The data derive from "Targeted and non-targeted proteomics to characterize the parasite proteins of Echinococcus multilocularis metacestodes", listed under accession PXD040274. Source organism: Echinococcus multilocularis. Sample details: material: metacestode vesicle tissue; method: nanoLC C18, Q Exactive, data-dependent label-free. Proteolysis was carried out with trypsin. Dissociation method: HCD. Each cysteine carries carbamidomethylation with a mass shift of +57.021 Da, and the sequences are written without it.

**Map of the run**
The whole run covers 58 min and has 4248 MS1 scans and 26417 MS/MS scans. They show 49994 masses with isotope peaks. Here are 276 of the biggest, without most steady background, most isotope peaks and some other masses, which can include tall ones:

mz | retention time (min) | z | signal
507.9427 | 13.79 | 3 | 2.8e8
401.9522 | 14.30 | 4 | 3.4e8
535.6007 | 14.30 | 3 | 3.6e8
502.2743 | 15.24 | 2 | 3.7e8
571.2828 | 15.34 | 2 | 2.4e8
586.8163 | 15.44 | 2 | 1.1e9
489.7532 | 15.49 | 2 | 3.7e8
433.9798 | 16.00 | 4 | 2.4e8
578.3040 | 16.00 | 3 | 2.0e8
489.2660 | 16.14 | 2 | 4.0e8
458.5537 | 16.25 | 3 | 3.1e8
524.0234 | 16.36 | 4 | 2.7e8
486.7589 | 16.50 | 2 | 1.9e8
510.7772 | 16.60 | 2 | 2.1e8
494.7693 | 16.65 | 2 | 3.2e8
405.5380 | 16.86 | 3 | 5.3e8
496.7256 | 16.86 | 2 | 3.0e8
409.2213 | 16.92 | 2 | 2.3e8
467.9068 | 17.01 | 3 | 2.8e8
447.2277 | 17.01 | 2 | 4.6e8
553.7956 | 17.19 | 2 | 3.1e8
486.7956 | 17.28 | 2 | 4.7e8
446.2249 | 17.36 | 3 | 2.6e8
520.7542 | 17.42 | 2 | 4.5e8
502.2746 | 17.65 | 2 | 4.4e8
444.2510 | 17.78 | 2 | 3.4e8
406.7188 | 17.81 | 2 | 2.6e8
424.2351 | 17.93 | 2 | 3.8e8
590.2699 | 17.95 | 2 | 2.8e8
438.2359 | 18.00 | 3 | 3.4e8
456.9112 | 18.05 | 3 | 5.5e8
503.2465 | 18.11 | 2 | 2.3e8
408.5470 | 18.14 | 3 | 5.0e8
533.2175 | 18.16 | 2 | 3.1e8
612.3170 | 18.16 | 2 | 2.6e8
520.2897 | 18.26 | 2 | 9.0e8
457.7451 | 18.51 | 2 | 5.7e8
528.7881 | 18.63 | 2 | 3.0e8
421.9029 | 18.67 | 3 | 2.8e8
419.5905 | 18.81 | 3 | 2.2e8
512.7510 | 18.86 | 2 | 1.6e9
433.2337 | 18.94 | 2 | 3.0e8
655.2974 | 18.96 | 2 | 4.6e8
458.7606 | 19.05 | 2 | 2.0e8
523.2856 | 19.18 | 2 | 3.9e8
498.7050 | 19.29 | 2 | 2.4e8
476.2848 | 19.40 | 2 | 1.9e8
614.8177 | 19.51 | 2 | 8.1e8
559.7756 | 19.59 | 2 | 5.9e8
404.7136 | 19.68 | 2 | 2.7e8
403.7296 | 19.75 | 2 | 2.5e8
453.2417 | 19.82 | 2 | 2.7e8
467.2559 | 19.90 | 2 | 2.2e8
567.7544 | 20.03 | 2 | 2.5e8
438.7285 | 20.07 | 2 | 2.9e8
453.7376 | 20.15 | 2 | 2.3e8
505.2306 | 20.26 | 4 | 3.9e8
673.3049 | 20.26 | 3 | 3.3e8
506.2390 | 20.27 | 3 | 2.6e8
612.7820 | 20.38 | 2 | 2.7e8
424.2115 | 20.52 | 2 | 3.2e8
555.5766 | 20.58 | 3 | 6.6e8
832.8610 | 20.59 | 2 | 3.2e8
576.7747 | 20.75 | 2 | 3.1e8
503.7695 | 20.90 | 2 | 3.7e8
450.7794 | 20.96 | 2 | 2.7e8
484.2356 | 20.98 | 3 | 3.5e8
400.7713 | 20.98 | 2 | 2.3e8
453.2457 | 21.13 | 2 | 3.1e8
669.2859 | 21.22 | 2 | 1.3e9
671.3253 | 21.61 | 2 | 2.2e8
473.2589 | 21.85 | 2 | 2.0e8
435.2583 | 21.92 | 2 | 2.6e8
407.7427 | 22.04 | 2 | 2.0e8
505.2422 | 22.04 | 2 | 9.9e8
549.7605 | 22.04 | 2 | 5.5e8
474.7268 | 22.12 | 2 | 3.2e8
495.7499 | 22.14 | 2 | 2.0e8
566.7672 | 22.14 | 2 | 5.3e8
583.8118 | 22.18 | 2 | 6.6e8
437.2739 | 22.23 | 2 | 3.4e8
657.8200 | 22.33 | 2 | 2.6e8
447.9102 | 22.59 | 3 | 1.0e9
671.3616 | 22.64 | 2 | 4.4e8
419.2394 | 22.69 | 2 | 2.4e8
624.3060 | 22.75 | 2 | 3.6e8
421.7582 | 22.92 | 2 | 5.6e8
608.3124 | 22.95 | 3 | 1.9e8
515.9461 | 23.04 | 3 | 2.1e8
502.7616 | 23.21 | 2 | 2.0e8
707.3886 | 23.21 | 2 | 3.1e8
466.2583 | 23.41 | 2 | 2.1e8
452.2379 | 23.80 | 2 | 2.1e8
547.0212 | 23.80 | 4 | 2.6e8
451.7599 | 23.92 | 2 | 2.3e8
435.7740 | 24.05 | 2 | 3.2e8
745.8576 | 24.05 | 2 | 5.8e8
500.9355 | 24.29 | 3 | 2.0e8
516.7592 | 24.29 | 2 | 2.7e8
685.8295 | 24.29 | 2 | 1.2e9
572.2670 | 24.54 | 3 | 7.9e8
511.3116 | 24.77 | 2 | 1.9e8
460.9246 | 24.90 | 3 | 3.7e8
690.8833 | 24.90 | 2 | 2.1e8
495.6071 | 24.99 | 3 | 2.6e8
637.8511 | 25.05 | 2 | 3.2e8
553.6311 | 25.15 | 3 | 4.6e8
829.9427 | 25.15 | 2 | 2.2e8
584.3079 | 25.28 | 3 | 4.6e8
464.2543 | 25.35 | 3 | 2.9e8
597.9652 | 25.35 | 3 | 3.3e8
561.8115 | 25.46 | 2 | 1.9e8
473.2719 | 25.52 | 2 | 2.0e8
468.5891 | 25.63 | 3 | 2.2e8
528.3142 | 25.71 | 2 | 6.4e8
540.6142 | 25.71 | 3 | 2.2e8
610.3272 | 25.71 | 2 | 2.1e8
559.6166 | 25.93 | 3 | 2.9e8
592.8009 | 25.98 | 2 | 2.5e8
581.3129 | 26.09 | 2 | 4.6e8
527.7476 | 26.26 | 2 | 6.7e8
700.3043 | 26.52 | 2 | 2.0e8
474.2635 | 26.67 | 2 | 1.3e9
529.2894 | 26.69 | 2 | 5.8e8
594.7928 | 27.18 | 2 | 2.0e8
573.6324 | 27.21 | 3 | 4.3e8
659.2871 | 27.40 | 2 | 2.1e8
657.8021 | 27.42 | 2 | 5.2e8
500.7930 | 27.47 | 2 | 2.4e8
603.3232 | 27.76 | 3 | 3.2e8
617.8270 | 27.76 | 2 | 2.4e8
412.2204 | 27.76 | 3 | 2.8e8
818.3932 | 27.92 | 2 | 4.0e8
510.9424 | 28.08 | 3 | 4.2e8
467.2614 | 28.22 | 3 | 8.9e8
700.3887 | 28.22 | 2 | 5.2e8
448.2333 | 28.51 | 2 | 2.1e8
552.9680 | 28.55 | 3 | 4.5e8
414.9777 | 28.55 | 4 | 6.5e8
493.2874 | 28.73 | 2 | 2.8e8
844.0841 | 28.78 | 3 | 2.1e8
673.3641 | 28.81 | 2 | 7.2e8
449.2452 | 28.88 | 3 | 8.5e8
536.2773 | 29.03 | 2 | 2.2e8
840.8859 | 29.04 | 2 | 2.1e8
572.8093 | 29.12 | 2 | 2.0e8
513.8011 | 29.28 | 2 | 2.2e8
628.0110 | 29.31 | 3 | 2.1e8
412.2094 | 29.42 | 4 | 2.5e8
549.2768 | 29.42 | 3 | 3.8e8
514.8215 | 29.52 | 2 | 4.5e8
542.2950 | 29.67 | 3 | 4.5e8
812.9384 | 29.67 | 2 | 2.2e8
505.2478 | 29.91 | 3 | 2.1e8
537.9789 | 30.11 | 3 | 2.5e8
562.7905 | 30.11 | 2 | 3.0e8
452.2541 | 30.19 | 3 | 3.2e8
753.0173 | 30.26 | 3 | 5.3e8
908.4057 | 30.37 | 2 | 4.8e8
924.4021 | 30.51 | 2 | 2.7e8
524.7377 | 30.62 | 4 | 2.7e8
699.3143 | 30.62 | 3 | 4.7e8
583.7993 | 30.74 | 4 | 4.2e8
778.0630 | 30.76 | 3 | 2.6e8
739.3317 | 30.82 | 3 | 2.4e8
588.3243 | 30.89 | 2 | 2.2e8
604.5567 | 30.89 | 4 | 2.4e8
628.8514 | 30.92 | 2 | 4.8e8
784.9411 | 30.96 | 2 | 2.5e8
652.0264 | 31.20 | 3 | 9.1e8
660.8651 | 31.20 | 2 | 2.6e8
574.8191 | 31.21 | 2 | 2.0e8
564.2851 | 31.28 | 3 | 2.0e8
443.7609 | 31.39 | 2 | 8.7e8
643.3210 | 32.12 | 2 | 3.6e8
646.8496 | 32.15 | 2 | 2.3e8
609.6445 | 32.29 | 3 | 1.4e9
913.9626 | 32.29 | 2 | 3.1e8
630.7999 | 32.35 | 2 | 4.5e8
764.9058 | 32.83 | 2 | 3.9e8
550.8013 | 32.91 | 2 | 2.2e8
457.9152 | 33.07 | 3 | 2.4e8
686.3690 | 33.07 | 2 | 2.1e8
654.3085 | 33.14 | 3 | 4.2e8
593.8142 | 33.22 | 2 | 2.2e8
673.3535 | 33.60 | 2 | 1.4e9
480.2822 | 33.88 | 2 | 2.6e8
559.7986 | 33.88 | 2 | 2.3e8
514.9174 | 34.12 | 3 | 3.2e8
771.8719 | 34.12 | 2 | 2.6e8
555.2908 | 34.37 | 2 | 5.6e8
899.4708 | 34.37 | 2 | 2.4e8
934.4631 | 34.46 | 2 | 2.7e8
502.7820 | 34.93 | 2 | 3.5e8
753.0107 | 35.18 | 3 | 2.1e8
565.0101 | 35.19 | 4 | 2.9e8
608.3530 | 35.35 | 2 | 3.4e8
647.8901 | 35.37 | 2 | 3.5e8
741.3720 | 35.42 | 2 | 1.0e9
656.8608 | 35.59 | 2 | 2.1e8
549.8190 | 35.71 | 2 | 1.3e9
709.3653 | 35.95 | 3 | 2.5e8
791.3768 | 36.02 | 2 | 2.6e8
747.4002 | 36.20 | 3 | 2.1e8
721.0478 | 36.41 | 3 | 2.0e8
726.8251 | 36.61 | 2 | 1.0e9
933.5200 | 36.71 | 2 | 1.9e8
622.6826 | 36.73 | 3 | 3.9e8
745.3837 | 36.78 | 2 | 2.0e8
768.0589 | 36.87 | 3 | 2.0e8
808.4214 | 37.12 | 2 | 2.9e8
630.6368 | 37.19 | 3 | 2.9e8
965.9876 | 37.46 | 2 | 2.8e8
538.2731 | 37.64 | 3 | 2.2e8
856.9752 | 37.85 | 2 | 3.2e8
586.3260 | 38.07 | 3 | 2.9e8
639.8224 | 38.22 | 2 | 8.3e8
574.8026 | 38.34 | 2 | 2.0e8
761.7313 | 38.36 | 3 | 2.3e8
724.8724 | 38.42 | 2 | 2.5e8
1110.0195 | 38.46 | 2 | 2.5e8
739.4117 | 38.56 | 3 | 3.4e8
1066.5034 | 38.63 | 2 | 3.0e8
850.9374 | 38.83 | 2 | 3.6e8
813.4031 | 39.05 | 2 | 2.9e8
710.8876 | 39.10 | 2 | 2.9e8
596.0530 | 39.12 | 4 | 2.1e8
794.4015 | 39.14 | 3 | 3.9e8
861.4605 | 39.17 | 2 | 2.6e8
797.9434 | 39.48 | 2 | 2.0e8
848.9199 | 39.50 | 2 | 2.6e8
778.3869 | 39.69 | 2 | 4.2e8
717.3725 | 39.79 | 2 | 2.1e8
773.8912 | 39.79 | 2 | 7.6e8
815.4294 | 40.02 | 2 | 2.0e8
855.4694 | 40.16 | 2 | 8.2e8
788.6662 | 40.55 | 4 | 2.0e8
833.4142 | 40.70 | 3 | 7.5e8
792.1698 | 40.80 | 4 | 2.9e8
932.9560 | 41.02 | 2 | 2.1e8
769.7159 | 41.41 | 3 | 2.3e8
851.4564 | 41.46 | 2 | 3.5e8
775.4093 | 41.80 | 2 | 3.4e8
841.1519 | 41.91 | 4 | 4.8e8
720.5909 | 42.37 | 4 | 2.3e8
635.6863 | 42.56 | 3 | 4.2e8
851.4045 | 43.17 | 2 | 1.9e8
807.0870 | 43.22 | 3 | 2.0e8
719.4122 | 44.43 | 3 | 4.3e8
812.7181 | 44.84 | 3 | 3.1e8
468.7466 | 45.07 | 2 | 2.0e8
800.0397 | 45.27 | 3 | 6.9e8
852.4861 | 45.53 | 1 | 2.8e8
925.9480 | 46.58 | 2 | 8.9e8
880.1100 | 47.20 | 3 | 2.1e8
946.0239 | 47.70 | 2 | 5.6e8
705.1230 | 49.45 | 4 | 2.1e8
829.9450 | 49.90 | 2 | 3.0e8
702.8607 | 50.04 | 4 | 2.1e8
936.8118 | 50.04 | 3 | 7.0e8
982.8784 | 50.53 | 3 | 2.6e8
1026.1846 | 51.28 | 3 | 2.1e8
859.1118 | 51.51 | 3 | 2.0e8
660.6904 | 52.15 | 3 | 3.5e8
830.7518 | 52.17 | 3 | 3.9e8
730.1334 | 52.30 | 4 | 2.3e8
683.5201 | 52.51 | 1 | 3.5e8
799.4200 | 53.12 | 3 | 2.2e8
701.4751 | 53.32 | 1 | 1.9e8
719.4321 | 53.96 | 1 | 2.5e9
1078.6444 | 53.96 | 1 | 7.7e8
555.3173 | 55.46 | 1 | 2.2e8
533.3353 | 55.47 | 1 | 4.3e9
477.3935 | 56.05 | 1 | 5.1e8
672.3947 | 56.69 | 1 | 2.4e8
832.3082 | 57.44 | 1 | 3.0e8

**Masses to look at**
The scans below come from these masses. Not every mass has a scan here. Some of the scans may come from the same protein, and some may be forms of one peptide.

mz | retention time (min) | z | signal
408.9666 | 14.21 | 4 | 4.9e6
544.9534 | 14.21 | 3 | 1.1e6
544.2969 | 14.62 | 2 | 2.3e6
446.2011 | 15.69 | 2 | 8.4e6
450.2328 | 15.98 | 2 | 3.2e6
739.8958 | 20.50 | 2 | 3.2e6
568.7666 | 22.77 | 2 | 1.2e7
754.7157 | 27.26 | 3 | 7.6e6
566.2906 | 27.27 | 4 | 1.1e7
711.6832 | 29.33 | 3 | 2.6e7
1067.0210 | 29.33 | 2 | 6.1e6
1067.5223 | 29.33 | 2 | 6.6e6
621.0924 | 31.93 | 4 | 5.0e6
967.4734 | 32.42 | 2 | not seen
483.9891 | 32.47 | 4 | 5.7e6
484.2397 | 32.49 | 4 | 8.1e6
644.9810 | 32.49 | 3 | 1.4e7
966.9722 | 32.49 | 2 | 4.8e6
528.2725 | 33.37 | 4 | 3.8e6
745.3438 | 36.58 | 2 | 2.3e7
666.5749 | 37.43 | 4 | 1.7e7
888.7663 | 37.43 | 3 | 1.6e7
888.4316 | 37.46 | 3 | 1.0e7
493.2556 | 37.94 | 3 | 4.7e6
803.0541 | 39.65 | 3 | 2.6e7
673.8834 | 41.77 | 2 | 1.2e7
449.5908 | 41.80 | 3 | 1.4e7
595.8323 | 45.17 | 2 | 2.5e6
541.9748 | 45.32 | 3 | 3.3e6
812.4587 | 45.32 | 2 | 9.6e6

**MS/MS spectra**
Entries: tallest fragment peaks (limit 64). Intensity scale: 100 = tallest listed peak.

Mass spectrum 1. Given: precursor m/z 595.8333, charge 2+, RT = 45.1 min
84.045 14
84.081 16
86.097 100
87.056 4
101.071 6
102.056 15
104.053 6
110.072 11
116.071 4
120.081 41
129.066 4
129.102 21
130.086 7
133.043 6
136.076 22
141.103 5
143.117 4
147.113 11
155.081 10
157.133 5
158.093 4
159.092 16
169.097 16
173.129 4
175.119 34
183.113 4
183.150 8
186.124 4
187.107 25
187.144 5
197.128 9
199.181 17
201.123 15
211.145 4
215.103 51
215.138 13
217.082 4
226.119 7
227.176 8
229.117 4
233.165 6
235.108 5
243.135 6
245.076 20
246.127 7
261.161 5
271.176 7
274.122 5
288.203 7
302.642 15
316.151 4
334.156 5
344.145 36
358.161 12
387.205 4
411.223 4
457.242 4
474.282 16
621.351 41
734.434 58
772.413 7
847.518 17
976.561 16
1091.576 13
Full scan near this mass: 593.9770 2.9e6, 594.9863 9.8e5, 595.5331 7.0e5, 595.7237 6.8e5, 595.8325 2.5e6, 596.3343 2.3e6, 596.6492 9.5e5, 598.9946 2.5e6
Best hit: VDEILFWIR - 99%
Fragment annotation:
86.097 → immonium L/I
734.434 → y5
215.103 → b2
621.351 → y4
120.081 → immonium F
344.145 → b3
175.119 → y1
187.107 → a2
245.076 → int(DE)
847.518 → y6
199.181 → int(IL-CO)
159.092 → immonium W
976.561 → y7
474.282 → y3
102.056 → immonium E
84.045 → immonium E-H2O
215.138 → int(EI-CO)
358.161 → int(DEI)
227.176 → int(IL)
288.203 → y2
271.176 → y2-NH3
243.135 → int(EI)
233.165 → int(LF-CO)
334.156 → int(FW)
261.161 → int(LF)
158.093 → y1-NH3
316.151 → a3
217.082 → int(DE-CO)

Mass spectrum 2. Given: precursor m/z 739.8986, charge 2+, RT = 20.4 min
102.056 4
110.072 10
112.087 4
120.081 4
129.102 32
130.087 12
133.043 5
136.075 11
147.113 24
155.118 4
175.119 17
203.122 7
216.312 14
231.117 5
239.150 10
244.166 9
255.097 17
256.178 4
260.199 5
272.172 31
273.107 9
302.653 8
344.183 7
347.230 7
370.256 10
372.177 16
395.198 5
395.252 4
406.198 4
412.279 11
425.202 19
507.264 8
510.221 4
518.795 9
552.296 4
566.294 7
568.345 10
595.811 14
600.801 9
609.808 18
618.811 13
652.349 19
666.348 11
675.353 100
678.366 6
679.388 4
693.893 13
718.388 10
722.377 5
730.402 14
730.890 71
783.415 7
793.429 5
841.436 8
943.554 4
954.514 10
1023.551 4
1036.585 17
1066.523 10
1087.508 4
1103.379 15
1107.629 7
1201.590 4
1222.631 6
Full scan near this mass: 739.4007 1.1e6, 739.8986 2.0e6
Best hit: VRRPGEYICSIK with an M+1 precursor - 85%; or (+42.01)-TEVAPENKPINPK - 10%
Another sequence also explains some of the peaks.
Fragment annotation (best match):
730.890 → parent-NH3(2+)
129.102 → y1-H2O
147.113 → y1
609.808 → b10(2+)
730.402 → parent-H2O(2+)
130.087 → y1-NH3
136.075 → immonium Y
412.279 → b3
666.348 → b11(2+)
239.150 → b2-NH3
1066.523 → y9
954.514 → b8-NH3
600.801 → b10-H2O(2+)
507.264 → y4
841.436 → b7-NH3
347.230 → y3
783.415 → y6
566.294 → b9(2+)
1222.631 → y10
678.366 → b6-NH3
260.199 → y2
133.043 → immonium C(cam)
406.198 → int(EYI)
1201.590 → b10-NH3
102.056 → immonium E
112.087 → immonium R-NH3
256.178 → b2
395.252 → b3-NH3

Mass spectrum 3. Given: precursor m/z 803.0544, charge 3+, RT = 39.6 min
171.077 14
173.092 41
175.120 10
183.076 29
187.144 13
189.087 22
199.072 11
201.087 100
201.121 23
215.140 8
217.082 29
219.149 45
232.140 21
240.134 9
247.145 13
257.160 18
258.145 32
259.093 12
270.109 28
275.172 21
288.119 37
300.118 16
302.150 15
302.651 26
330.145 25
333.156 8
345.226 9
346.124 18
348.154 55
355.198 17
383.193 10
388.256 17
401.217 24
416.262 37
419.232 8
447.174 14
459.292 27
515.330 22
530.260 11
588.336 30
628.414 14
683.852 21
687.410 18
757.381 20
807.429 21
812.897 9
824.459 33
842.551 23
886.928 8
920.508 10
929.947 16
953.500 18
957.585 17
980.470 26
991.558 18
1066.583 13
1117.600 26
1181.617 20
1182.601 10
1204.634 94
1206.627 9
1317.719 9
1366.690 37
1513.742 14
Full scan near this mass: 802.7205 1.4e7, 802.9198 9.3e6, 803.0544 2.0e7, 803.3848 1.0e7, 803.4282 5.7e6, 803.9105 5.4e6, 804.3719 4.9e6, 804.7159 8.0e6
Best hit: EAFVTSEEFGQDLEHVEALQK with an M+1 precursor - 99%
Fragment annotation:
201.087 → b2
348.154 → b3
219.149 → int(FV-CO)
173.092 → a2
1366.690 → y12
824.459 → y7
258.145 → y2-NH3
588.336 → y5
183.076 → b2-H2O
217.082 → int(SE)
459.292 → y4
980.470 → y17(2+)
330.145 → b3-H2O
189.087 → int(TS)
807.429 → y7-NH3
275.172 → y2
683.852 → y12(2+)
1181.617 → y10
757.381 → y13(2+)
257.160 → y2-H2O
687.410 → y6
953.500 → y8
346.124 → int(SEE)
388.256 → y3
929.947 → y16(2+)
1513.742 → y13
447.174 → int(TSEE)
171.077 → int(TS-H2O)
1066.583 → y9
247.145 → int(FV)
259.093 → int(EE)
530.260 → b5-H2O
199.072 → int(SE-H2O)
812.897 → y14-H2O(2+)
333.156 → int(FGQ)
419.232 → int(AFVT)

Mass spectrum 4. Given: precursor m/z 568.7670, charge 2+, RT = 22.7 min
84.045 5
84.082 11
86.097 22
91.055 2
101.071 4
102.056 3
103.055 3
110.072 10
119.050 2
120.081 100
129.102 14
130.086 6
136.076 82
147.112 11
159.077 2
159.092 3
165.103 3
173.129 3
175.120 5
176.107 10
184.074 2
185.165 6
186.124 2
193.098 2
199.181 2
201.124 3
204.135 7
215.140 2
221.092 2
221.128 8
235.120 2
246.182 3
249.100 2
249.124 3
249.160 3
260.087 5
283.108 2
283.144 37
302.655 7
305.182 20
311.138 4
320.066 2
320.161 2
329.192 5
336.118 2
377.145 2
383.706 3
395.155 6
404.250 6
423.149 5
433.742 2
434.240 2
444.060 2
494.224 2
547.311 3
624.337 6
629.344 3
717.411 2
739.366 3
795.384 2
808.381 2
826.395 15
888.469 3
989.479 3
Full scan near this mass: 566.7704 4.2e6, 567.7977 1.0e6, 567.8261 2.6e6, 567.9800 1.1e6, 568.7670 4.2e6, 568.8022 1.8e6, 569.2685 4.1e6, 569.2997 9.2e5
Best hit: FYSDGYVTGK - 99%
Fragment annotation:
120.081 → immonium F
136.076 → immonium Y
283.144 → a2
305.182 → y3
826.395 → y8
129.102 → y1-H2O
84.082 → immonium K-NH3
147.112 → y1
204.135 → y2
130.086 → y1-NH3
404.250 → y4
624.337 → y6
423.149 → int(YSDG)
260.087 → int(SDG)
311.138 → b2
739.366 → y7
173.129 → int(VT-CO)
201.124 → int(VT)
193.098 → int(GY-CO)
336.118 → int(DGY)
159.077 → int(TG)
320.161 → int(GYV)
221.092 → int(GY)
186.124 → y2-H2O
808.381 → y8-H2O

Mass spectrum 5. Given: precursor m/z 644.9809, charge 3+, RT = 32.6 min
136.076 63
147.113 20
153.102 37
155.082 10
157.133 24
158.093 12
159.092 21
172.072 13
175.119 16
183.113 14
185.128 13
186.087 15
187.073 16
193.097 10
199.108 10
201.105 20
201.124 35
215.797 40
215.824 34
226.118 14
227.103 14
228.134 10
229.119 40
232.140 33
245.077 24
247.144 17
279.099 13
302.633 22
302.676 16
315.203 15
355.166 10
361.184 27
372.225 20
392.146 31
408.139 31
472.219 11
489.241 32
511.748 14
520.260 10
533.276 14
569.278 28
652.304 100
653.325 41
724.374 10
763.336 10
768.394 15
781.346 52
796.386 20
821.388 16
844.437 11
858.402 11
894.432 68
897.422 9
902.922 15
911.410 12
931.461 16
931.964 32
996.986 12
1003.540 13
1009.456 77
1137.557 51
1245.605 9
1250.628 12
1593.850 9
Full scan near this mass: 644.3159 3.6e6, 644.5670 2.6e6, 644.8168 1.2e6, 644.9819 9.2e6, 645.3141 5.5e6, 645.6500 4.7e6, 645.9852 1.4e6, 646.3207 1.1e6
Best hit: KYDEFIKDLEYQEGR - 99%
Fragment annotation:
652.304 → y5
1009.456 → y8
894.432 → y7
136.076 → immonium Y
781.346 → y6
1137.557 → y9
229.119 → int(DL)
201.124 → int(DL-CO)
232.140 → y2
489.241 → y4
392.146 → int(DEF)
408.139 → int(YDE)
569.278 → y9(2+)
361.184 → y3
245.077 → int(DE)
796.386 → b6
175.119 → y1
187.073 → int(EG)
821.388 → y13(2+)
902.922 → y14(2+)
768.394 → a6
511.748 → b8-NH3(2+)
279.099 → int(YD)
1250.628 → y10
158.093 → y1-NH3
472.219 → y4-NH3
763.336 → y6-H2O
520.260 → b8(2+)

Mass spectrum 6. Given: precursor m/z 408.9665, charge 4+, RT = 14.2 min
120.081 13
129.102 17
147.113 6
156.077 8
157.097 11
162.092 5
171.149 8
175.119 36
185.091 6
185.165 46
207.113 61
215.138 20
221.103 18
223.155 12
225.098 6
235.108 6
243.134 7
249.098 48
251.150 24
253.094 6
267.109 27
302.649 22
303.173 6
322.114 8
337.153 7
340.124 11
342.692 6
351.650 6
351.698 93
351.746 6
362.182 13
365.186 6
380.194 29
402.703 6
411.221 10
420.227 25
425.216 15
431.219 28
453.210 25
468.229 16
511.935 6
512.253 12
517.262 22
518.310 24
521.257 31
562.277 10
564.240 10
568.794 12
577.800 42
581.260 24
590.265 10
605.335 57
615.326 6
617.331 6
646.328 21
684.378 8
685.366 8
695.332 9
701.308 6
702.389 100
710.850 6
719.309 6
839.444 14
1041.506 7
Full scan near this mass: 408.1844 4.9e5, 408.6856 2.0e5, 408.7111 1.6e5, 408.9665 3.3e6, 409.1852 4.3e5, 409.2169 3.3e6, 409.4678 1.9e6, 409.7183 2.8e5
Best hit: VIEHLSDHPSSQKR - 99%
Fragment annotation:
702.389 → y6
351.698 → y6(2+)
605.335 → y5
249.098 → int(EH-H2O)
185.165 → a2
577.800 → y10(2+)
175.119 → y1
521.257 → y9(2+)
380.194 → int(IEH)
431.219 → y11(3+)
267.109 → int(EH)
420.227 → y7(2+)
453.210 → int(HLSD)
518.310 → y4
251.150 → int(HL)
646.328 → y11(2+)
215.138 → int(IE-CO)
839.444 → y7
362.182 → int(IEH-H2O)
568.794 → y10-H2O(2+)
512.253 → y9-H2O(2+)
223.155 → int(HL-CO)
340.124 → int(SDH)
157.097 → int(PS-CO)
411.221 → y7-H2O(2+)
684.378 → y6-H2O
685.366 → y6-NH3
322.114 → int(SDH-H2O)
243.134 → int(IE)
1041.506 → y9
511.935 → y13(3+)
185.091 → int(PS)
710.850 → y12(2+)
253.094 → int(DH)
342.692 → y6-H2O(2+)
225.098 → int(DH-CO)
303.173 → y5(2+)

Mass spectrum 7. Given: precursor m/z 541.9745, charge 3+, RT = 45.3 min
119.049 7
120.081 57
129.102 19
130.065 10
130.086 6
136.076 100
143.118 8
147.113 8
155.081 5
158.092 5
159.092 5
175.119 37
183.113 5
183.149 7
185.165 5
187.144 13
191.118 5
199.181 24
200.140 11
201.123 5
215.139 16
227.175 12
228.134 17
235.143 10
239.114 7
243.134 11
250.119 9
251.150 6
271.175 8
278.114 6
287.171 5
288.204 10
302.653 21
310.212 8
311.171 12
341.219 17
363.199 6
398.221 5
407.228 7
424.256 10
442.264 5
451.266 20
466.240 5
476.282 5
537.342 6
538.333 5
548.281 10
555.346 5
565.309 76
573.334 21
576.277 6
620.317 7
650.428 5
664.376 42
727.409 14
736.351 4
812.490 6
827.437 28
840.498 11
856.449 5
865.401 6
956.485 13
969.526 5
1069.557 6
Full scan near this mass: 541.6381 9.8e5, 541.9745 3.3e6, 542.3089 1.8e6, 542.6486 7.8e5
Best hit: LLNLTLEYVNYLR - 98%
Fragment annotation:
136.076 → immonium Y
565.309 → y4
664.376 → y5
175.119 → y1
827.437 → y6
199.181 → a2
451.266 → y3
228.134 → int(LN)
341.219 → b3
215.139 → int(LT)
956.485 → y7
187.144 → int(LT-CO)
227.175 → b2
200.140 → int(LN-CO)
243.134 → int(LE)
548.281 → y4-NH3
288.204 → y2
250.119 → int(NY-CO)
271.175 → y2-NH3
537.342 → b5-H2O
1069.557 → y8
278.114 → int(NY)
555.346 → b5
442.264 → int(LNLT)
158.092 → y1-NH3
650.428 → b6-H2O

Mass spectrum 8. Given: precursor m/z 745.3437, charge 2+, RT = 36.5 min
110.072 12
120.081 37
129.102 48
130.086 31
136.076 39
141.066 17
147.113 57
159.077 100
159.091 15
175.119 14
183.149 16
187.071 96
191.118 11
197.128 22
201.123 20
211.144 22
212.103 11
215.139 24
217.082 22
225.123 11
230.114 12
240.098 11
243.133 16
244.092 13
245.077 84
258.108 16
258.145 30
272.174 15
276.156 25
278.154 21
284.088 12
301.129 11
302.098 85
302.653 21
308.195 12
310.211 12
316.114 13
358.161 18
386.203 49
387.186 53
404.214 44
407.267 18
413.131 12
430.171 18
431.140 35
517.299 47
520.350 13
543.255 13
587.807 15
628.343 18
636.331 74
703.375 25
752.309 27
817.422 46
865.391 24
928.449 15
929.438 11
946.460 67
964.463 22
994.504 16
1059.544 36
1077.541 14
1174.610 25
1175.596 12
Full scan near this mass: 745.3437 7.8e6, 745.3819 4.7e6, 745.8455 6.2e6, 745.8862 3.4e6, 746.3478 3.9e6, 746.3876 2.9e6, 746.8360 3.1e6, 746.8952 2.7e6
Best hit: DADELENWIQEK - 99%
Fragment annotation:
159.077 → a2
187.071 → b2
302.098 → b3
245.077 → int(DE)
946.460 → y7
147.113 → y1
387.186 → y3-NH3
386.203 → y3-H2O
129.102 → y1-H2O
517.299 → y4
817.422 → y6
404.214 → y3
1059.544 → y8
431.140 → b4
130.086 → y1-NH3
258.145 → y2-H2O
276.156 → y2
703.375 → y5
215.139 → int(EL-CO)
217.082 → int(DE-CO)
430.171 → int(ENW)
358.161 → int(DEL)
243.133 → int(EL)
258.108 → int(QE)
159.091 → immonium W
928.449 → y7-H2O
316.114 → int(ADE)
244.092 → int(EN)
543.255 → int(LENW)
230.114 → int(QE-CO)
284.088 → b3-H2O
413.131 → b4-H2O
225.123 → int(EL-H2O)
929.438 → y7-NH3
240.098 → int(QE-H2O)
301.129 → int(NW)

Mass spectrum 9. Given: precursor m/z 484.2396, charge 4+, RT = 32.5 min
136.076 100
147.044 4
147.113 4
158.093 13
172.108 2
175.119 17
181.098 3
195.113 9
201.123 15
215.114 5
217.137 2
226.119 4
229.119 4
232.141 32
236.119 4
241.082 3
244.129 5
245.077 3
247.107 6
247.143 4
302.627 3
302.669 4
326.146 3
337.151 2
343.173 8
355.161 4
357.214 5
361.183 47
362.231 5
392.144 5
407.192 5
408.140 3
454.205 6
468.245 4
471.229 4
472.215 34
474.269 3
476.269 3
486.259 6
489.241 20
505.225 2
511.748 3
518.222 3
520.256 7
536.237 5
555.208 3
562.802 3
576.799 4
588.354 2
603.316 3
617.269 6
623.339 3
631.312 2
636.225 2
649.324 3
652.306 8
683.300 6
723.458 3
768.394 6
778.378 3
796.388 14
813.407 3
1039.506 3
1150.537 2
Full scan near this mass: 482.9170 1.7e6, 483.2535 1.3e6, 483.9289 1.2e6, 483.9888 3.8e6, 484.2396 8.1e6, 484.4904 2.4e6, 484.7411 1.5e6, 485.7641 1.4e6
Best hit: KYDEFIKDLEYQEGR with an M+1 precursor - 98%
Fragment annotation:
136.076 → immonium Y
361.183 → y3
472.215 → y4-NH3
232.141 → y2
489.241 → y4
175.119 → y1
201.123 → int(DL-CO)
796.388 → b6
158.093 → y1-NH3
343.173 → y3-H2O
652.306 → y5
520.256 → b8(2+)
683.300 → b5
486.259 → int(KDLE)
768.394 → a6
215.114 → y2-NH3
244.129 → int(KD)
536.237 → b4
407.192 → b3
392.144 → int(DEF)
357.214 → int(IKD)
229.119 → int(DL)
471.229 → y4-H2O
576.799 → b9(2+)
236.119 → y4-H2O(2+)
181.098 → y3(2+)
555.208 → int(YDEF)
518.222 → b4-H2O
245.077 → int(DE)
408.140 → int(YDE)
1039.506 → b8
778.378 → b6-H2O
511.748 → b8-NH3(2+)
505.225 → y8(2+)

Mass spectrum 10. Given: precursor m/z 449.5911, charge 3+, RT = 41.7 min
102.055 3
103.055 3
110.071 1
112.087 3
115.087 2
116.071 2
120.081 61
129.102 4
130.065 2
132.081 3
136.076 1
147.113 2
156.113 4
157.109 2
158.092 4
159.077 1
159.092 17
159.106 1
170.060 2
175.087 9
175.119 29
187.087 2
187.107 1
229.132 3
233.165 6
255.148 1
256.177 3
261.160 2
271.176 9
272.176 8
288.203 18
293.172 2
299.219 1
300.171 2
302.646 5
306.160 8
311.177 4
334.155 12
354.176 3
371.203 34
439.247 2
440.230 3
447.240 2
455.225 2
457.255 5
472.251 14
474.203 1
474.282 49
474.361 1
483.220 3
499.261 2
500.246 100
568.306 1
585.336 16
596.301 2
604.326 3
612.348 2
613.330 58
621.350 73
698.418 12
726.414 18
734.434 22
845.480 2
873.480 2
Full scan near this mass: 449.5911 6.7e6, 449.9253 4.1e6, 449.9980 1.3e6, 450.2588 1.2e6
Against scan 1, the neutral mass is about 156.10 Da heavier. Recurring here: scan 1's y1, y2, y3, y4 and y5. Moved by the same mass: that scan's b2 to 371.203 (b3 here), b3 to 500.246 (b4 here).
Best hit: RVDEILFWIR - 99%
Fragment annotation:
500.246 → b4
621.350 → y4
120.081 → b2-NH3(2+)
613.330 → b5
474.282 → y3
371.203 → b3
175.119 → y1
734.434 → y5
288.203 → y2
726.414 → b6
159.092 → immonium W
585.336 → a5
472.251 → a4
334.155 → int(FW)
698.418 → a6
271.176 → y2-NH3
272.176 → int(WI-CO)
306.160 → int(FW-CO)
233.165 → int(LF-CO)
457.255 → y3-NH3
158.092 → y1-NH3
311.177 → y4(2+)
229.132 → y3-NH3(2+)
604.326 → y4-NH3
483.220 → b4-NH3
112.087 → immonium R-NH3
256.177 → b2
102.055 → immonium E
354.176 → b3-NH3
300.171 → int(WI)
157.109 → y1-H2O
596.301 → b5-NH3
447.240 → int(LFW)
261.160 → int(LF)
873.480 → b7

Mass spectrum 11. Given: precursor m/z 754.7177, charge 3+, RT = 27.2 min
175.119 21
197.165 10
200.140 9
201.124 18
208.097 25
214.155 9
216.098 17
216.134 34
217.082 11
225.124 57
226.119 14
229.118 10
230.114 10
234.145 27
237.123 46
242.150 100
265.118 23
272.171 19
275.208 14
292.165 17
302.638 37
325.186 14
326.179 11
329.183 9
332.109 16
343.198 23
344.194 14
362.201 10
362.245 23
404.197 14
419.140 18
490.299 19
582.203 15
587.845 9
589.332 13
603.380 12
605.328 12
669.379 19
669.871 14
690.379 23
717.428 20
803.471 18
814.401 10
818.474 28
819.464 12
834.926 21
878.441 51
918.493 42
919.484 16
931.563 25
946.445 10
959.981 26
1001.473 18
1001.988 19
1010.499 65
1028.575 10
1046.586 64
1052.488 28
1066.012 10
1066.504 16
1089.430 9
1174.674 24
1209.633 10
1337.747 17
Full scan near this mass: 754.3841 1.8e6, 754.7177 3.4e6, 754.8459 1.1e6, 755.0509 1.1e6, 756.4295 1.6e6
Best hit: LQTYSSEDYKDLTNLQSKK with an M+1 precursor - 99%
Fragment annotation:
242.150 → b2
1010.499 → y17(2+)
1046.586 → y9
225.124 → b2-NH3
878.441 → y15(2+)
237.123 → int(TY-CO)
216.134 → int(SK)
818.474 → y7
959.981 → y16(2+)
931.563 → y8
1174.674 → y10
343.198 → b3
362.245 → y3
265.118 → int(TY)
834.926 → y14(2+)
717.428 → y6
1001.988 → y17-NH3(2+)
490.299 → y4
669.379 → y11(2+)
419.140 → int(SSED)
201.124 → int(DL-CO)
1337.747 → y11
216.098 → int(TN)
292.165 → int(YK)
1066.504 → y18-NH3(2+) isotope
332.109 → int(SED)
325.186 → b3-H2O
275.208 → y2
344.194 → int(QSK)
603.380 → y5
217.082 → int(SE)
230.114 → int(QT)
229.118 → int(DL)
1066.012 → y18-NH3(2+)
1028.575 → y9-H2O
587.845 → y10(2+)
214.155 → a2
329.183 → int(LTN)

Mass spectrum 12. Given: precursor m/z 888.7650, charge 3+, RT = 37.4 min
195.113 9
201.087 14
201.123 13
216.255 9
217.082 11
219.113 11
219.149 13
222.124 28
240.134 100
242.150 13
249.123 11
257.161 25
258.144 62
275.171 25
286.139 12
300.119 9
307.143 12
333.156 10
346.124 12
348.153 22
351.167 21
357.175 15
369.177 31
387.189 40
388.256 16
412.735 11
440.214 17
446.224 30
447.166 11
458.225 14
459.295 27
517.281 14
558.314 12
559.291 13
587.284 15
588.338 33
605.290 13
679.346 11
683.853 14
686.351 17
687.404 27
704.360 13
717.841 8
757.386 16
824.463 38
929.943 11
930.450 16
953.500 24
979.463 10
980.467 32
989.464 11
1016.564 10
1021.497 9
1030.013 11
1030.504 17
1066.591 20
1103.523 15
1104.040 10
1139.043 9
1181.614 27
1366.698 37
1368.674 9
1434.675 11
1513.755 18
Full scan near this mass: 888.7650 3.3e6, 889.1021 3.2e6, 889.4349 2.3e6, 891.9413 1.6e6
Best hit: EKEAFVTSEEFGQDLEHVEALQK with an M+1 precursor - 99%
Fragment annotation:
240.134 → b2-H2O
258.144 → b2
387.189 → b3
824.463 → y7
1366.698 → y12
588.338 → y5
980.467 → y17(2+)
369.177 → b3-H2O
687.404 → y6
459.295 → y4
1181.614 → y10
257.161 → y2-H2O
275.171 → y2
953.500 → y8
348.153 → int(EAF)
1066.591 → y9
1513.755 → y13
686.351 → b6-H2O
440.214 → b4-H2O
930.450 → y16(2+) isotope
757.386 → y13(2+)
388.256 → y3
587.284 → b5-H2O
1103.523 → y19(2+)
357.175 → int(QDL)
201.087 → int(EA)
683.853 → y12(2+)
458.225 → b4
242.150 → int(LQ)
704.360 → b6
201.123 → int(VT)
605.290 → b5
346.124 → int(SEE)
929.943 → y16(2+)
219.113 → int(AF)
412.735 → y7(2+)
217.082 → int(SE)
1030.013 → y18(2+)
333.156 → int(FGQ)
1139.043 → y20(2+)
1021.497 → b9

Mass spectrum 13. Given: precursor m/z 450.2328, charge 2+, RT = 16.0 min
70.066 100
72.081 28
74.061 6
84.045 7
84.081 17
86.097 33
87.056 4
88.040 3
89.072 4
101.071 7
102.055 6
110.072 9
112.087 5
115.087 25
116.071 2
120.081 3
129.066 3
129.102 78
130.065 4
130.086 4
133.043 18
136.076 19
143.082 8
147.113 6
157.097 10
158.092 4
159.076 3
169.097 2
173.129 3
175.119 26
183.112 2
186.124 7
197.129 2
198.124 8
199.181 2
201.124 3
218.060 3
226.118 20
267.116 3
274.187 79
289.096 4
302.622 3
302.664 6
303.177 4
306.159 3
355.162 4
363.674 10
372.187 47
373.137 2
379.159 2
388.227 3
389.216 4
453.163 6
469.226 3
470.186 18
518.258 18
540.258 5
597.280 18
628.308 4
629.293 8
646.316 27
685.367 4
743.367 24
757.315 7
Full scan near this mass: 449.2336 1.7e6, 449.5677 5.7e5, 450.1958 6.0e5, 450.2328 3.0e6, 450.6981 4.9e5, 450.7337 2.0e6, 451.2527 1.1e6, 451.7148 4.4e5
Best hit: GVPQEDVR - 99%
Fragment annotation:
70.066 → immonium P
274.187 → y2
129.102 → a2
372.187 → y6(2+)
72.081 → immonium V
646.316 → y5
175.119 → y1
743.367 → y6
226.118 → int(PQ)
518.258 → y4
470.186 → int(PQED)
157.097 → b2
363.674 → y6-NH3(2+)
629.293 → y5-NH3
198.124 → int(PQ-CO)
84.045 → immonium E-H2O
101.071 → immonium Q
102.055 → immonium E
112.087 → immonium R-NH3
158.092 → y1-NH3
628.308 → y5-H2O
389.216 → y3
355.162 → int(PQE)
88.040 → immonium D
373.137 → int(QED)
197.129 → int(VP)

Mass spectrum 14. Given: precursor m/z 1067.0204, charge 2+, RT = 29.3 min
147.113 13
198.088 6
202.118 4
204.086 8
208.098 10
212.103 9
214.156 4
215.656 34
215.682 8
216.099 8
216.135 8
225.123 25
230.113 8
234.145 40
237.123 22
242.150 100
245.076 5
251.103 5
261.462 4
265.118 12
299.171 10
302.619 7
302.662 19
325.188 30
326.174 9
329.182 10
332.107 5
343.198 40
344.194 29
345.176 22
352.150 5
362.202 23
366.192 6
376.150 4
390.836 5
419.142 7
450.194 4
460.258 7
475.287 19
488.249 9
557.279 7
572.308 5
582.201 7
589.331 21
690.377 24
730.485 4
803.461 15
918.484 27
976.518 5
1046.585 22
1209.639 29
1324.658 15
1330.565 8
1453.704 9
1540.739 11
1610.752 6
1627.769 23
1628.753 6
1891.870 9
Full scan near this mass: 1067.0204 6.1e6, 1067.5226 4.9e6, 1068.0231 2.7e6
Best hit: LQTYSSEDYKDLTNLQSK - 99%
Fragment annotation:
242.150 → b2
343.198 → b3
234.145 → y2
325.188 → b3-H2O
344.194 → y3-H2O
1209.639 → y10
918.484 → y8
225.123 → b2-NH3
690.377 → y6
362.202 → y3
1627.769 → y14
345.176 → y3-NH3
237.123 → int(TY-CO)
1046.585 → y9
589.331 → y5
475.287 → y4
803.461 → y7
1324.658 → y11
147.113 → y1
265.118 → int(TY)
1540.739 → y13
329.182 → int(LTN)
1453.704 → y12
1891.870 → y16
488.249 → b4-H2O
212.103 → int(QT-H2O)
326.174 → b3-NH3
230.113 → int(QT)
1330.565 → b11
216.099 → int(TN)
216.135 → y2-H2O
419.142 → int(SSED)
198.088 → int(TN-H2O)
1610.752 → y14-NH3
251.103 → int(YS)
332.107 → int(SED)
572.308 → y5-NH3
245.076 → int(ED)
352.150 → int(TYS)
202.118 → int(QT-CO)
214.156 → a2

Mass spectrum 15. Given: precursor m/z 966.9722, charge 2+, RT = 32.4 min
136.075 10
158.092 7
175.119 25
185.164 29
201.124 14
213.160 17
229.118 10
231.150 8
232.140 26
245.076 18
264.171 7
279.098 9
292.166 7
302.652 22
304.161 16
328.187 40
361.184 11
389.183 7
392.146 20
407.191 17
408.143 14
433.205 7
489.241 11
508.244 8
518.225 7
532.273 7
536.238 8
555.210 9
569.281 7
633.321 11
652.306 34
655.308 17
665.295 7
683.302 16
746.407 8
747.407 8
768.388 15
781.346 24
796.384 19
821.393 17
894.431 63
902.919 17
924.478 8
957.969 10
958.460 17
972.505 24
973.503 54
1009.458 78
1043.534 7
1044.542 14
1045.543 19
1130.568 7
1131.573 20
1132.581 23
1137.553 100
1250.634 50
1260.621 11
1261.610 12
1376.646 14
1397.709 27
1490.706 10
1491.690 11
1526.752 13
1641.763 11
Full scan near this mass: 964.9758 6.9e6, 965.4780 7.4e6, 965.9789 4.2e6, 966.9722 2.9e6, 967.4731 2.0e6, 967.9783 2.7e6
The same neutral mass as scan 5, in a different charge state and at about the same time. Shared peaks include that scan's y6, y7, y8, y9, y9(2+), y10, y13(2+) and y14(2+).
Best hit: KYDEFIKDLEYQEGR - 99%
Fragment annotation:
1137.553 → y9
1009.458 → y8
894.431 → y7
1250.634 → y10
652.306 → y5
1397.709 → y11
232.140 → y2
175.119 → y1
781.346 → y6
392.146 → int(DEF)
796.384 → b6
245.076 → int(DE)
407.191 → b3
902.919 → y14(2+)
821.393 → y13(2+)
655.308 → a5
958.460 → parent-NH3(2+)
683.302 → b5
768.388 → a6
201.124 → int(DL-CO)
408.143 → int(YDE)
1526.752 → y12
1641.763 → y13
361.184 → y3
489.241 → y4
229.118 → int(DL)
957.969 → parent-H2O(2+)
136.075 → immonium Y
555.210 → int(YDEF)
279.098 → int(YD)
508.244 → a4
924.478 → b7
536.238 → b4
569.281 → y9(2+)
389.183 → b3-H2O
158.092 → y1-NH3
518.225 → b4-H2O
665.295 → b5-H2O
292.166 → b2
264.171 → a2

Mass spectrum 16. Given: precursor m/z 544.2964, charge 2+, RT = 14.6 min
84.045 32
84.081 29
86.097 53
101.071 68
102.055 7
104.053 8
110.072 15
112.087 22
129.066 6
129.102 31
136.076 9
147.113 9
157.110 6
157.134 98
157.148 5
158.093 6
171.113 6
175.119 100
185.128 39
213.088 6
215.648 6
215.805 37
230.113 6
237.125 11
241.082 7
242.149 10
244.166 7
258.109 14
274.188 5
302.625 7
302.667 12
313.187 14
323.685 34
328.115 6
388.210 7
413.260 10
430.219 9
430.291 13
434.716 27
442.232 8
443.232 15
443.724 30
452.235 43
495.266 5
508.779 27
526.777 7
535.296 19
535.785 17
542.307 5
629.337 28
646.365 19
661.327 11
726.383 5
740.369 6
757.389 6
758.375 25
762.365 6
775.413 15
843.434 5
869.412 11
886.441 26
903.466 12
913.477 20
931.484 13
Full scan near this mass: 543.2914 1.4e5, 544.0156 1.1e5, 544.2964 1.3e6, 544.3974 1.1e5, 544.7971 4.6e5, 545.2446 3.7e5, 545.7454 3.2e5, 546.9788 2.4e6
Best hit: ALQESEVRR - 99%
Fragment annotation:
175.119 → y1
157.134 → a2
101.071 → immonium Q
86.097 → immonium L/I
452.235 → y7(2+)
185.128 → b2
323.685 → y5(2+)
84.045 → immonium E-H2O
443.724 → y7-NH3(2+)
629.337 → y5-NH3
508.779 → y8(2+)
886.441 → y7-NH3
758.375 → y6-NH3
112.087 → immonium R-NH3
913.477 → b8
646.365 → y5
535.296 → parent-H2O(2+)
535.785 → parent-NH3(2+)
443.232 → y7-H2O(2+)
775.413 → y6
313.187 → b3
258.109 → int(QE)
430.291 → y3
903.466 → y7
413.260 → y3-NH3
242.149 → int(LQ)
442.232 → b4
102.055 → immonium E
388.210 → y6(2+)
230.113 → int(QE-CO)
157.110 → y1-H2O
757.389 → y6-H2O
158.093 → y1-NH3
542.307 → y4-NH3

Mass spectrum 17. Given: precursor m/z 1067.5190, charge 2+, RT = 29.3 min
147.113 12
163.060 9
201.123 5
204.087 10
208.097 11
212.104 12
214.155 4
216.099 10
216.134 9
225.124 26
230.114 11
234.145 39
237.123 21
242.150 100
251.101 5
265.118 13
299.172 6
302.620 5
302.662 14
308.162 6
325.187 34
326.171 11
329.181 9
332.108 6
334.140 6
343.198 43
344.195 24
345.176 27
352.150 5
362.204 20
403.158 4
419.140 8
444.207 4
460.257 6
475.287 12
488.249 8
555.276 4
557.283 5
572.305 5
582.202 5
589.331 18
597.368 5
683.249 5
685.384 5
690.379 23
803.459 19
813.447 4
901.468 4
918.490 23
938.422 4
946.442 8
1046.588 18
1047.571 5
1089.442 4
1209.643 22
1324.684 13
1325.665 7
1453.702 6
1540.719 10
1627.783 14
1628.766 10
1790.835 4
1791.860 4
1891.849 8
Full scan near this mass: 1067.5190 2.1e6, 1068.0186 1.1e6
Best hit: LQTYSSEDYKDLTNLQSK with an M+1 precursor - 99%
Fragment annotation:
242.150 → b2
343.198 → b3
234.145 → y2
325.187 → b3-H2O
345.176 → y3-NH3
225.124 → b2-NH3
344.195 → y3-H2O
918.490 → y8
690.379 → y6
1209.643 → y10
237.123 → int(TY-CO)
362.204 → y3
803.459 → y7
589.331 → y5
1046.588 → y9
1627.783 → y14
1324.684 → y11
265.118 → int(TY)
147.113 → y1
212.104 → int(QT-H2O)
475.287 → y4
326.171 → b3-NH3
230.114 → int(QT)
216.099 → int(TN)
329.181 → int(LTN)
216.134 → y2-H2O
419.140 → int(SSED)
488.249 → b4-H2O
946.442 → y16(2+)
334.140 → int(TYS-H2O)
332.108 → int(SED)
251.101 → int(YS)
572.305 → y5-NH3
352.150 → int(TYS)
444.207 → int(DLTN)
214.155 → a2
901.468 → y8-NH3
1790.835 → y15

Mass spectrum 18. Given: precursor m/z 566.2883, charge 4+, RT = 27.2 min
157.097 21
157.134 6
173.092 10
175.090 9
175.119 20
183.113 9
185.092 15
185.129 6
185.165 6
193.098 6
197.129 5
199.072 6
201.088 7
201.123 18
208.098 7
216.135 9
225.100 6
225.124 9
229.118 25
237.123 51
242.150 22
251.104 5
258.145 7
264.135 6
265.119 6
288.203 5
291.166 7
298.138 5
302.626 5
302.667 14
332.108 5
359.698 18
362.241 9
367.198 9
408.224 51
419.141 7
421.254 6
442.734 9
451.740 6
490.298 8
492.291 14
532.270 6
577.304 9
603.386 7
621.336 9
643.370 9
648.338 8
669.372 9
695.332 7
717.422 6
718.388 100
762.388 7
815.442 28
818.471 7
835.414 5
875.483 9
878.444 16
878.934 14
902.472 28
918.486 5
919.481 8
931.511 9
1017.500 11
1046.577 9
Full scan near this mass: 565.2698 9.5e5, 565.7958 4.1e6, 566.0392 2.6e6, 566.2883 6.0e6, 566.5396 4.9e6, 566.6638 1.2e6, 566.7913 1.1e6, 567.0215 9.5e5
Best hit: LQTYSSEDYKDLTNLQSKK with an M+1 precursor - 99%
Fragment annotation:
718.388 → y12-NH3(2+)
242.150 → b2
878.444 → y15(2+)
225.124 → b2-NH3
1046.577 → y9
669.372 → y11(2+)
362.241 → y3
490.298 → y4
603.386 → y5
419.141 → int(SSED)
818.471 → y7
717.422 → y6
332.108 → int(SED)

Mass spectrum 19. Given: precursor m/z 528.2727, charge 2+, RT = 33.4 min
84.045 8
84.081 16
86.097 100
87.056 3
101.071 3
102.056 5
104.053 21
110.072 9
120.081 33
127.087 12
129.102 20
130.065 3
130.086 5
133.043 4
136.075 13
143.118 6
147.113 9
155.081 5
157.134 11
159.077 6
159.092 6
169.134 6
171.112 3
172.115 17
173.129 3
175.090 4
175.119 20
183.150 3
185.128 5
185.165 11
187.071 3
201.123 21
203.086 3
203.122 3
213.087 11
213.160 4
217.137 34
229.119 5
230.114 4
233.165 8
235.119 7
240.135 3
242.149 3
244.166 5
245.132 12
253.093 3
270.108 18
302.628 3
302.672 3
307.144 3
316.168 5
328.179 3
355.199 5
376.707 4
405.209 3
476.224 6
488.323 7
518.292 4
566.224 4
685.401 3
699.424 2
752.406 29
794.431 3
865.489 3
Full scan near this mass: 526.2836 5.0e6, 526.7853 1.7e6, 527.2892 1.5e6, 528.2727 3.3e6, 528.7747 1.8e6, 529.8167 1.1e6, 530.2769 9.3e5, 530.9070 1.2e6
Best hit: none found

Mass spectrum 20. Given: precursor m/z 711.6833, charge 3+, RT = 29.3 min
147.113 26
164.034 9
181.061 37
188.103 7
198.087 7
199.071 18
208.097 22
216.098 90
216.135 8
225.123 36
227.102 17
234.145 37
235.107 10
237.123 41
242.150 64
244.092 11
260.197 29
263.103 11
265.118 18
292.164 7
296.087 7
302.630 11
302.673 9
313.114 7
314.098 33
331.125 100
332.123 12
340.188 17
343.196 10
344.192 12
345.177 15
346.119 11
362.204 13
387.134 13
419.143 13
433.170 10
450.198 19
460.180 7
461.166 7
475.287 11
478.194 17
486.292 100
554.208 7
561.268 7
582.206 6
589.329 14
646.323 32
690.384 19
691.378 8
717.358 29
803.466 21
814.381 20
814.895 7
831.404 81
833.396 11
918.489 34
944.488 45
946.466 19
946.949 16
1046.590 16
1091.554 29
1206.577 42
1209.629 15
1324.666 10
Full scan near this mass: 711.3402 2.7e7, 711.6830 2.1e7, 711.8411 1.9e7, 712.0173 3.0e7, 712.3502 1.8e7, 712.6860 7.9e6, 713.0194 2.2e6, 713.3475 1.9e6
Same neutral mass as scan 14, at another charge and at about the same time. Shared peaks include that scan's y4, y5, y6, y7, y8, y9, y10 and y11.
Best hit: LQTYSSEDYKDLTNLQSK - 99%
Fragment annotation:
242.150 → b2
234.145 → y2
225.123 → b2-NH3
918.489 → y8
147.113 → y1
803.466 → y7
814.381 → y14(2+)
946.466 → y16(2+)
690.384 → y6
1046.590 → y9
345.177 → y3-NH3
1209.629 → y10
589.329 → y5
362.204 → y3
419.143 → int(SSED)
344.192 → y3-H2O
475.287 → y4
1324.666 → y11
343.196 → b3
216.135 → y2-H2O
Likely also present: SQDFINACPELK (2+), giving b2 216.098, y2 260.197, b3 331.125, b4 478.194, y4 486.292, y5 646.323, y6 717.358, y7 831.404, y8 944.488, y9 1091.554, y10 1206.577

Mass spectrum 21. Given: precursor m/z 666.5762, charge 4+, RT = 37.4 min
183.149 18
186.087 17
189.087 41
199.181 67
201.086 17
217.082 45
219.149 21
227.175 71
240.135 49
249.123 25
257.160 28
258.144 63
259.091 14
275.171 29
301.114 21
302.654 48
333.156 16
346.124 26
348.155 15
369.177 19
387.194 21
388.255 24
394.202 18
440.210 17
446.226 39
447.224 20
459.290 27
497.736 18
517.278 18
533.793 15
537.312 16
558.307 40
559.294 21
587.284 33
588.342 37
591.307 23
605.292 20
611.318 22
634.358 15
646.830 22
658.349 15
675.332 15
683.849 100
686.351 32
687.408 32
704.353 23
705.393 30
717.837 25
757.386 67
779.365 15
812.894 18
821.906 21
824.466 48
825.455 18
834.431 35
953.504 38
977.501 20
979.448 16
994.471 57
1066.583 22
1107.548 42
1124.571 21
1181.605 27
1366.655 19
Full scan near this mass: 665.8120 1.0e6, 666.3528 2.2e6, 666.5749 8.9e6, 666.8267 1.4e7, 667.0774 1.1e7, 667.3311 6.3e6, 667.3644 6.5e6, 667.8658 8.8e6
Best hit: EKEAFVTSEEFGQDLEHVEALQK - 99%
Fragment annotation:
683.849 → y12(2+)
757.386 → y13(2+)
258.144 → b2
240.135 → b2-H2O
824.466 → y7
217.082 → int(SE)
189.087 → int(TS)
953.504 → y8
588.342 → y5
587.284 → b5-H2O
687.408 → y6
686.351 → b6-H2O
275.171 → y2
257.160 → y2-H2O
459.290 → y4
1181.605 → y10
346.124 → int(SEE)
388.255 → y3
591.307 → y10(2+)
704.353 → b6
1066.583 → y9
646.830 → y11-NH3(2+)
821.906 → y14(2+)
387.194 → b3
301.114 → int(GQD)
447.224 → int(EAFV)
605.292 → b5
369.177 → b3-H2O
812.894 → y14-H2O(2+)
394.202 → b7-H2O(2+)
440.210 → b4-H2O
186.087 → int(GQ)
201.086 → int(EA)
333.156 → int(FGQ)
348.155 → int(EAF)
533.793 → y9(2+)
675.332 → y12-NH3(2+)
259.091 → int(EE)
Likely also present: ILLCEATAAIMK (2+), giving b2 227.175, y6 634.358, y7 705.393, y8 834.431, y9 994.471, y10 1107.548

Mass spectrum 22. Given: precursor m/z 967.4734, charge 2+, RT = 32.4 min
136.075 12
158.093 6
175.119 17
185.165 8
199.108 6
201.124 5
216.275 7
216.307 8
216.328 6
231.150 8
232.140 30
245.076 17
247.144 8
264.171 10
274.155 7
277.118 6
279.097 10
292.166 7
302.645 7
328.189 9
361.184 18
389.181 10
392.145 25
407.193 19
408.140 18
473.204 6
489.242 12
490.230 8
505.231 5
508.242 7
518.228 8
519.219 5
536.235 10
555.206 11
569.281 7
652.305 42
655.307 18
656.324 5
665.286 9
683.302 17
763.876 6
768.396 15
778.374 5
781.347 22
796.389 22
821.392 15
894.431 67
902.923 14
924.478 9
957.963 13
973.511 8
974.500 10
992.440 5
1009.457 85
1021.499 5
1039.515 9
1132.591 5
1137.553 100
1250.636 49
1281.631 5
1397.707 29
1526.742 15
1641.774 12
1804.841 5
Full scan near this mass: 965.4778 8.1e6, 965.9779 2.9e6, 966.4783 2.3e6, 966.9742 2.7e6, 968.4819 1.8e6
Best hit: KYDEFIKDLEYQEGR with an M+1 precursor - 99%
Fragment annotation:
1137.553 → y9
1009.457 → y8
894.431 → y7
1250.636 → y10
652.305 → y5
232.140 → y2
1397.707 → y11
392.145 → int(DEF)
781.347 → y6
796.389 → b6
407.193 → b3
655.307 → a5
408.140 → int(YDE)
361.184 → y3
175.119 → y1
245.076 → int(DE)
683.302 → b5
1526.742 → y12
768.396 → a6
821.392 → y13(2+)
902.923 → y14(2+)
957.963 → parent-H2O(2+)
1641.774 → y13
489.242 → y4
136.075 → immonium Y
555.206 → int(YDEF)
389.181 → b3-H2O
536.235 → b4
279.097 → int(YD)
264.171 → a2
924.478 → b7
1039.515 → b8
518.228 → b4-H2O
292.166 → b2
508.242 → a4
274.155 → b2-H2O
569.281 → y9(2+)
158.093 → y1-NH3
763.876 → y12(2+)
277.118 → int(EF)
1804.841 → y14
1281.631 → b10
1021.499 → b8-H2O
992.440 → y8-NH3
505.231 → y8(2+)
778.374 → b6-H2O

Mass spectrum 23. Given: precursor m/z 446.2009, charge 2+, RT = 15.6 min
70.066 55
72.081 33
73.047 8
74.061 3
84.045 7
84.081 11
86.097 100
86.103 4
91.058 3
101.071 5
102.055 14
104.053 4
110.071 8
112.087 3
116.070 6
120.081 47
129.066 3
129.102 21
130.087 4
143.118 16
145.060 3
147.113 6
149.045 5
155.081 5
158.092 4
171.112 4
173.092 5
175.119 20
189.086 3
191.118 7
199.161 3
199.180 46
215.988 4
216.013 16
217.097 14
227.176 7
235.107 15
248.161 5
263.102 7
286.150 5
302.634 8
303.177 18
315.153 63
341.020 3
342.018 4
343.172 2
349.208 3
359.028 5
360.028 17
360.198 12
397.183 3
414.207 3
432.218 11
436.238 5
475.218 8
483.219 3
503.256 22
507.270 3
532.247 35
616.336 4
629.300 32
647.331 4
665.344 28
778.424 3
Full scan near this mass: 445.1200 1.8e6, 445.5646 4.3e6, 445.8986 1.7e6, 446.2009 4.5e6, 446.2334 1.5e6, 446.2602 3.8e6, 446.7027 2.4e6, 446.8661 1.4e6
Best hit: FDPGDNAR - 99%
Fragment annotation:
315.153 → y6(2+)
70.066 → immonium P
120.081 → immonium F
532.247 → y5
629.300 → y6
175.119 → y1
235.107 → a2
360.198 → y3
263.102 → b2
158.092 → y1-NH3
112.087 → immonium R-NH3
343.172 → y3-NH3

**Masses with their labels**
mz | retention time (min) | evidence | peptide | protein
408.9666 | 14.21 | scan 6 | VIEHLSDHPSSQKR | Vacuolar protein sorting associated protein 45 (A0A068YEQ9)
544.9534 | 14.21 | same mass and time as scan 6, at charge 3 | VIEHLSDHPSSQKR | Vacuolar protein sorting associated protein 45 (A0A068YEQ9)
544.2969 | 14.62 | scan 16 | ALQESEVRR | Crumbs 1 (A0A068Y2H2)
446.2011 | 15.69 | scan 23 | FDPGDNAR | Crumbs 1 (A0A068Y2H2)
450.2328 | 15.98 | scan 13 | GVPQEDVR | Vacuolar protein sorting associated protein 45 (A0A068YEQ9)
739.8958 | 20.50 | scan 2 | VRRPGEYICSIK with an M+1 precursor | Filamin (A0A068YFL8)
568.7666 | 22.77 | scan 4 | FYSDGYVTGK | Crumbs 1 (A0A068Y2H2)
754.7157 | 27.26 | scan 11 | LQTYSSEDYKDLTNLQSKK with an M+1 precursor | Spectrin alpha actinin (A0A087VZH0)
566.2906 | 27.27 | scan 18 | LQTYSSEDYKDLTNLQSKK with an M+1 precursor | Spectrin alpha actinin (A0A087VZH0)
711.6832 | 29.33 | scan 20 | LQTYSSEDYKDLTNLQSK | Spectrin alpha actinin (A0A087VZH0)
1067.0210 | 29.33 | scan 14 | LQTYSSEDYKDLTNLQSK | Spectrin alpha actinin (A0A087VZH0)
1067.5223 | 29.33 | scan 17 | LQTYSSEDYKDLTNLQSK with an M+1 precursor | Spectrin alpha actinin (A0A087VZH0)
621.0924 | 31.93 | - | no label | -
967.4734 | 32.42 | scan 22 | KYDEFIKDLEYQEGR with an M+1 precursor | Spectrin alpha actinin (A0A087VZH0)
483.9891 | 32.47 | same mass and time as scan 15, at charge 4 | KYDEFIKDLEYQEGR | Spectrin alpha actinin (A0A087VZH0)
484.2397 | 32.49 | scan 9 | KYDEFIKDLEYQEGR with an M+1 precursor | Spectrin alpha actinin (A0A087VZH0)
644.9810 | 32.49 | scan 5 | KYDEFIKDLEYQEGR | Spectrin alpha actinin (A0A087VZH0)
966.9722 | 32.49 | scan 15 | KYDEFIKDLEYQEGR | Spectrin alpha actinin (A0A087VZH0)
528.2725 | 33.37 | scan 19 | no label | -
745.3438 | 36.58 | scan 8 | DADELENWIQEK | Spectrin alpha actinin (A0A087VZH0)
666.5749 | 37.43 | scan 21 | EKEAFVTSEEFGQDLEHVEALQK | Spectrin alpha actinin (A0A087VZH0)
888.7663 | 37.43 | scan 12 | EKEAFVTSEEFGQDLEHVEALQK with an M+1 precursor | Spectrin alpha actinin (A0A087VZH0)
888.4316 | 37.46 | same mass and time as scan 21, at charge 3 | EKEAFVTSEEFGQDLEHVEALQK | Spectrin alpha actinin (A0A087VZH0)
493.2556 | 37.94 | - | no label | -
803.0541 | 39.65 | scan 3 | EAFVTSEEFGQDLEHVEALQK with an M+1 precursor | Spectrin alpha actinin (A0A087VZH0)
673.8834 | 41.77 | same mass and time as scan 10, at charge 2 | RVDEILFWIR | Spectrin alpha actinin (A0A087VZH0)
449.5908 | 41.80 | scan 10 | RVDEILFWIR | Spectrin alpha actinin (A0A087VZH0)
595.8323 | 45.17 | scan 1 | VDEILFWIR | Spectrin alpha actinin (A0A087VZH0)
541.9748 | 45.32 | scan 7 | LLNLTLEYVNYLR | Spectrin alpha actinin (A0A087VZH0)
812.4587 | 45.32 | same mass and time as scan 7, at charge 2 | LLNLTLEYVNYLR | Spectrin alpha actinin (A0A087VZH0)

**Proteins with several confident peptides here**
- Scans 1, 3, 5, 7, 8, 9, 10, 11, 12, 14, 15, 17, 18, 20, 21 and 22: 9 peptides of Spectrin alpha actinin (EmuJ_000151600, A0A087VZH0). These scans cover residues 68-98 and 160-220 of its 2430 residues.
- Scans 4, 16 and 23: 3 peptides of Crumbs 1 (EmuJ_000338500, A0A068Y2H2). These scans cover residues 225-241 and 293-302 of its 404 residues.
- Scans 6 and 13: 2 peptides of Vacuolar protein sorting associated protein 45 (EmuJ_001073000, A0A068YEQ9). These scans cover residues 413-434 of its 615 residues.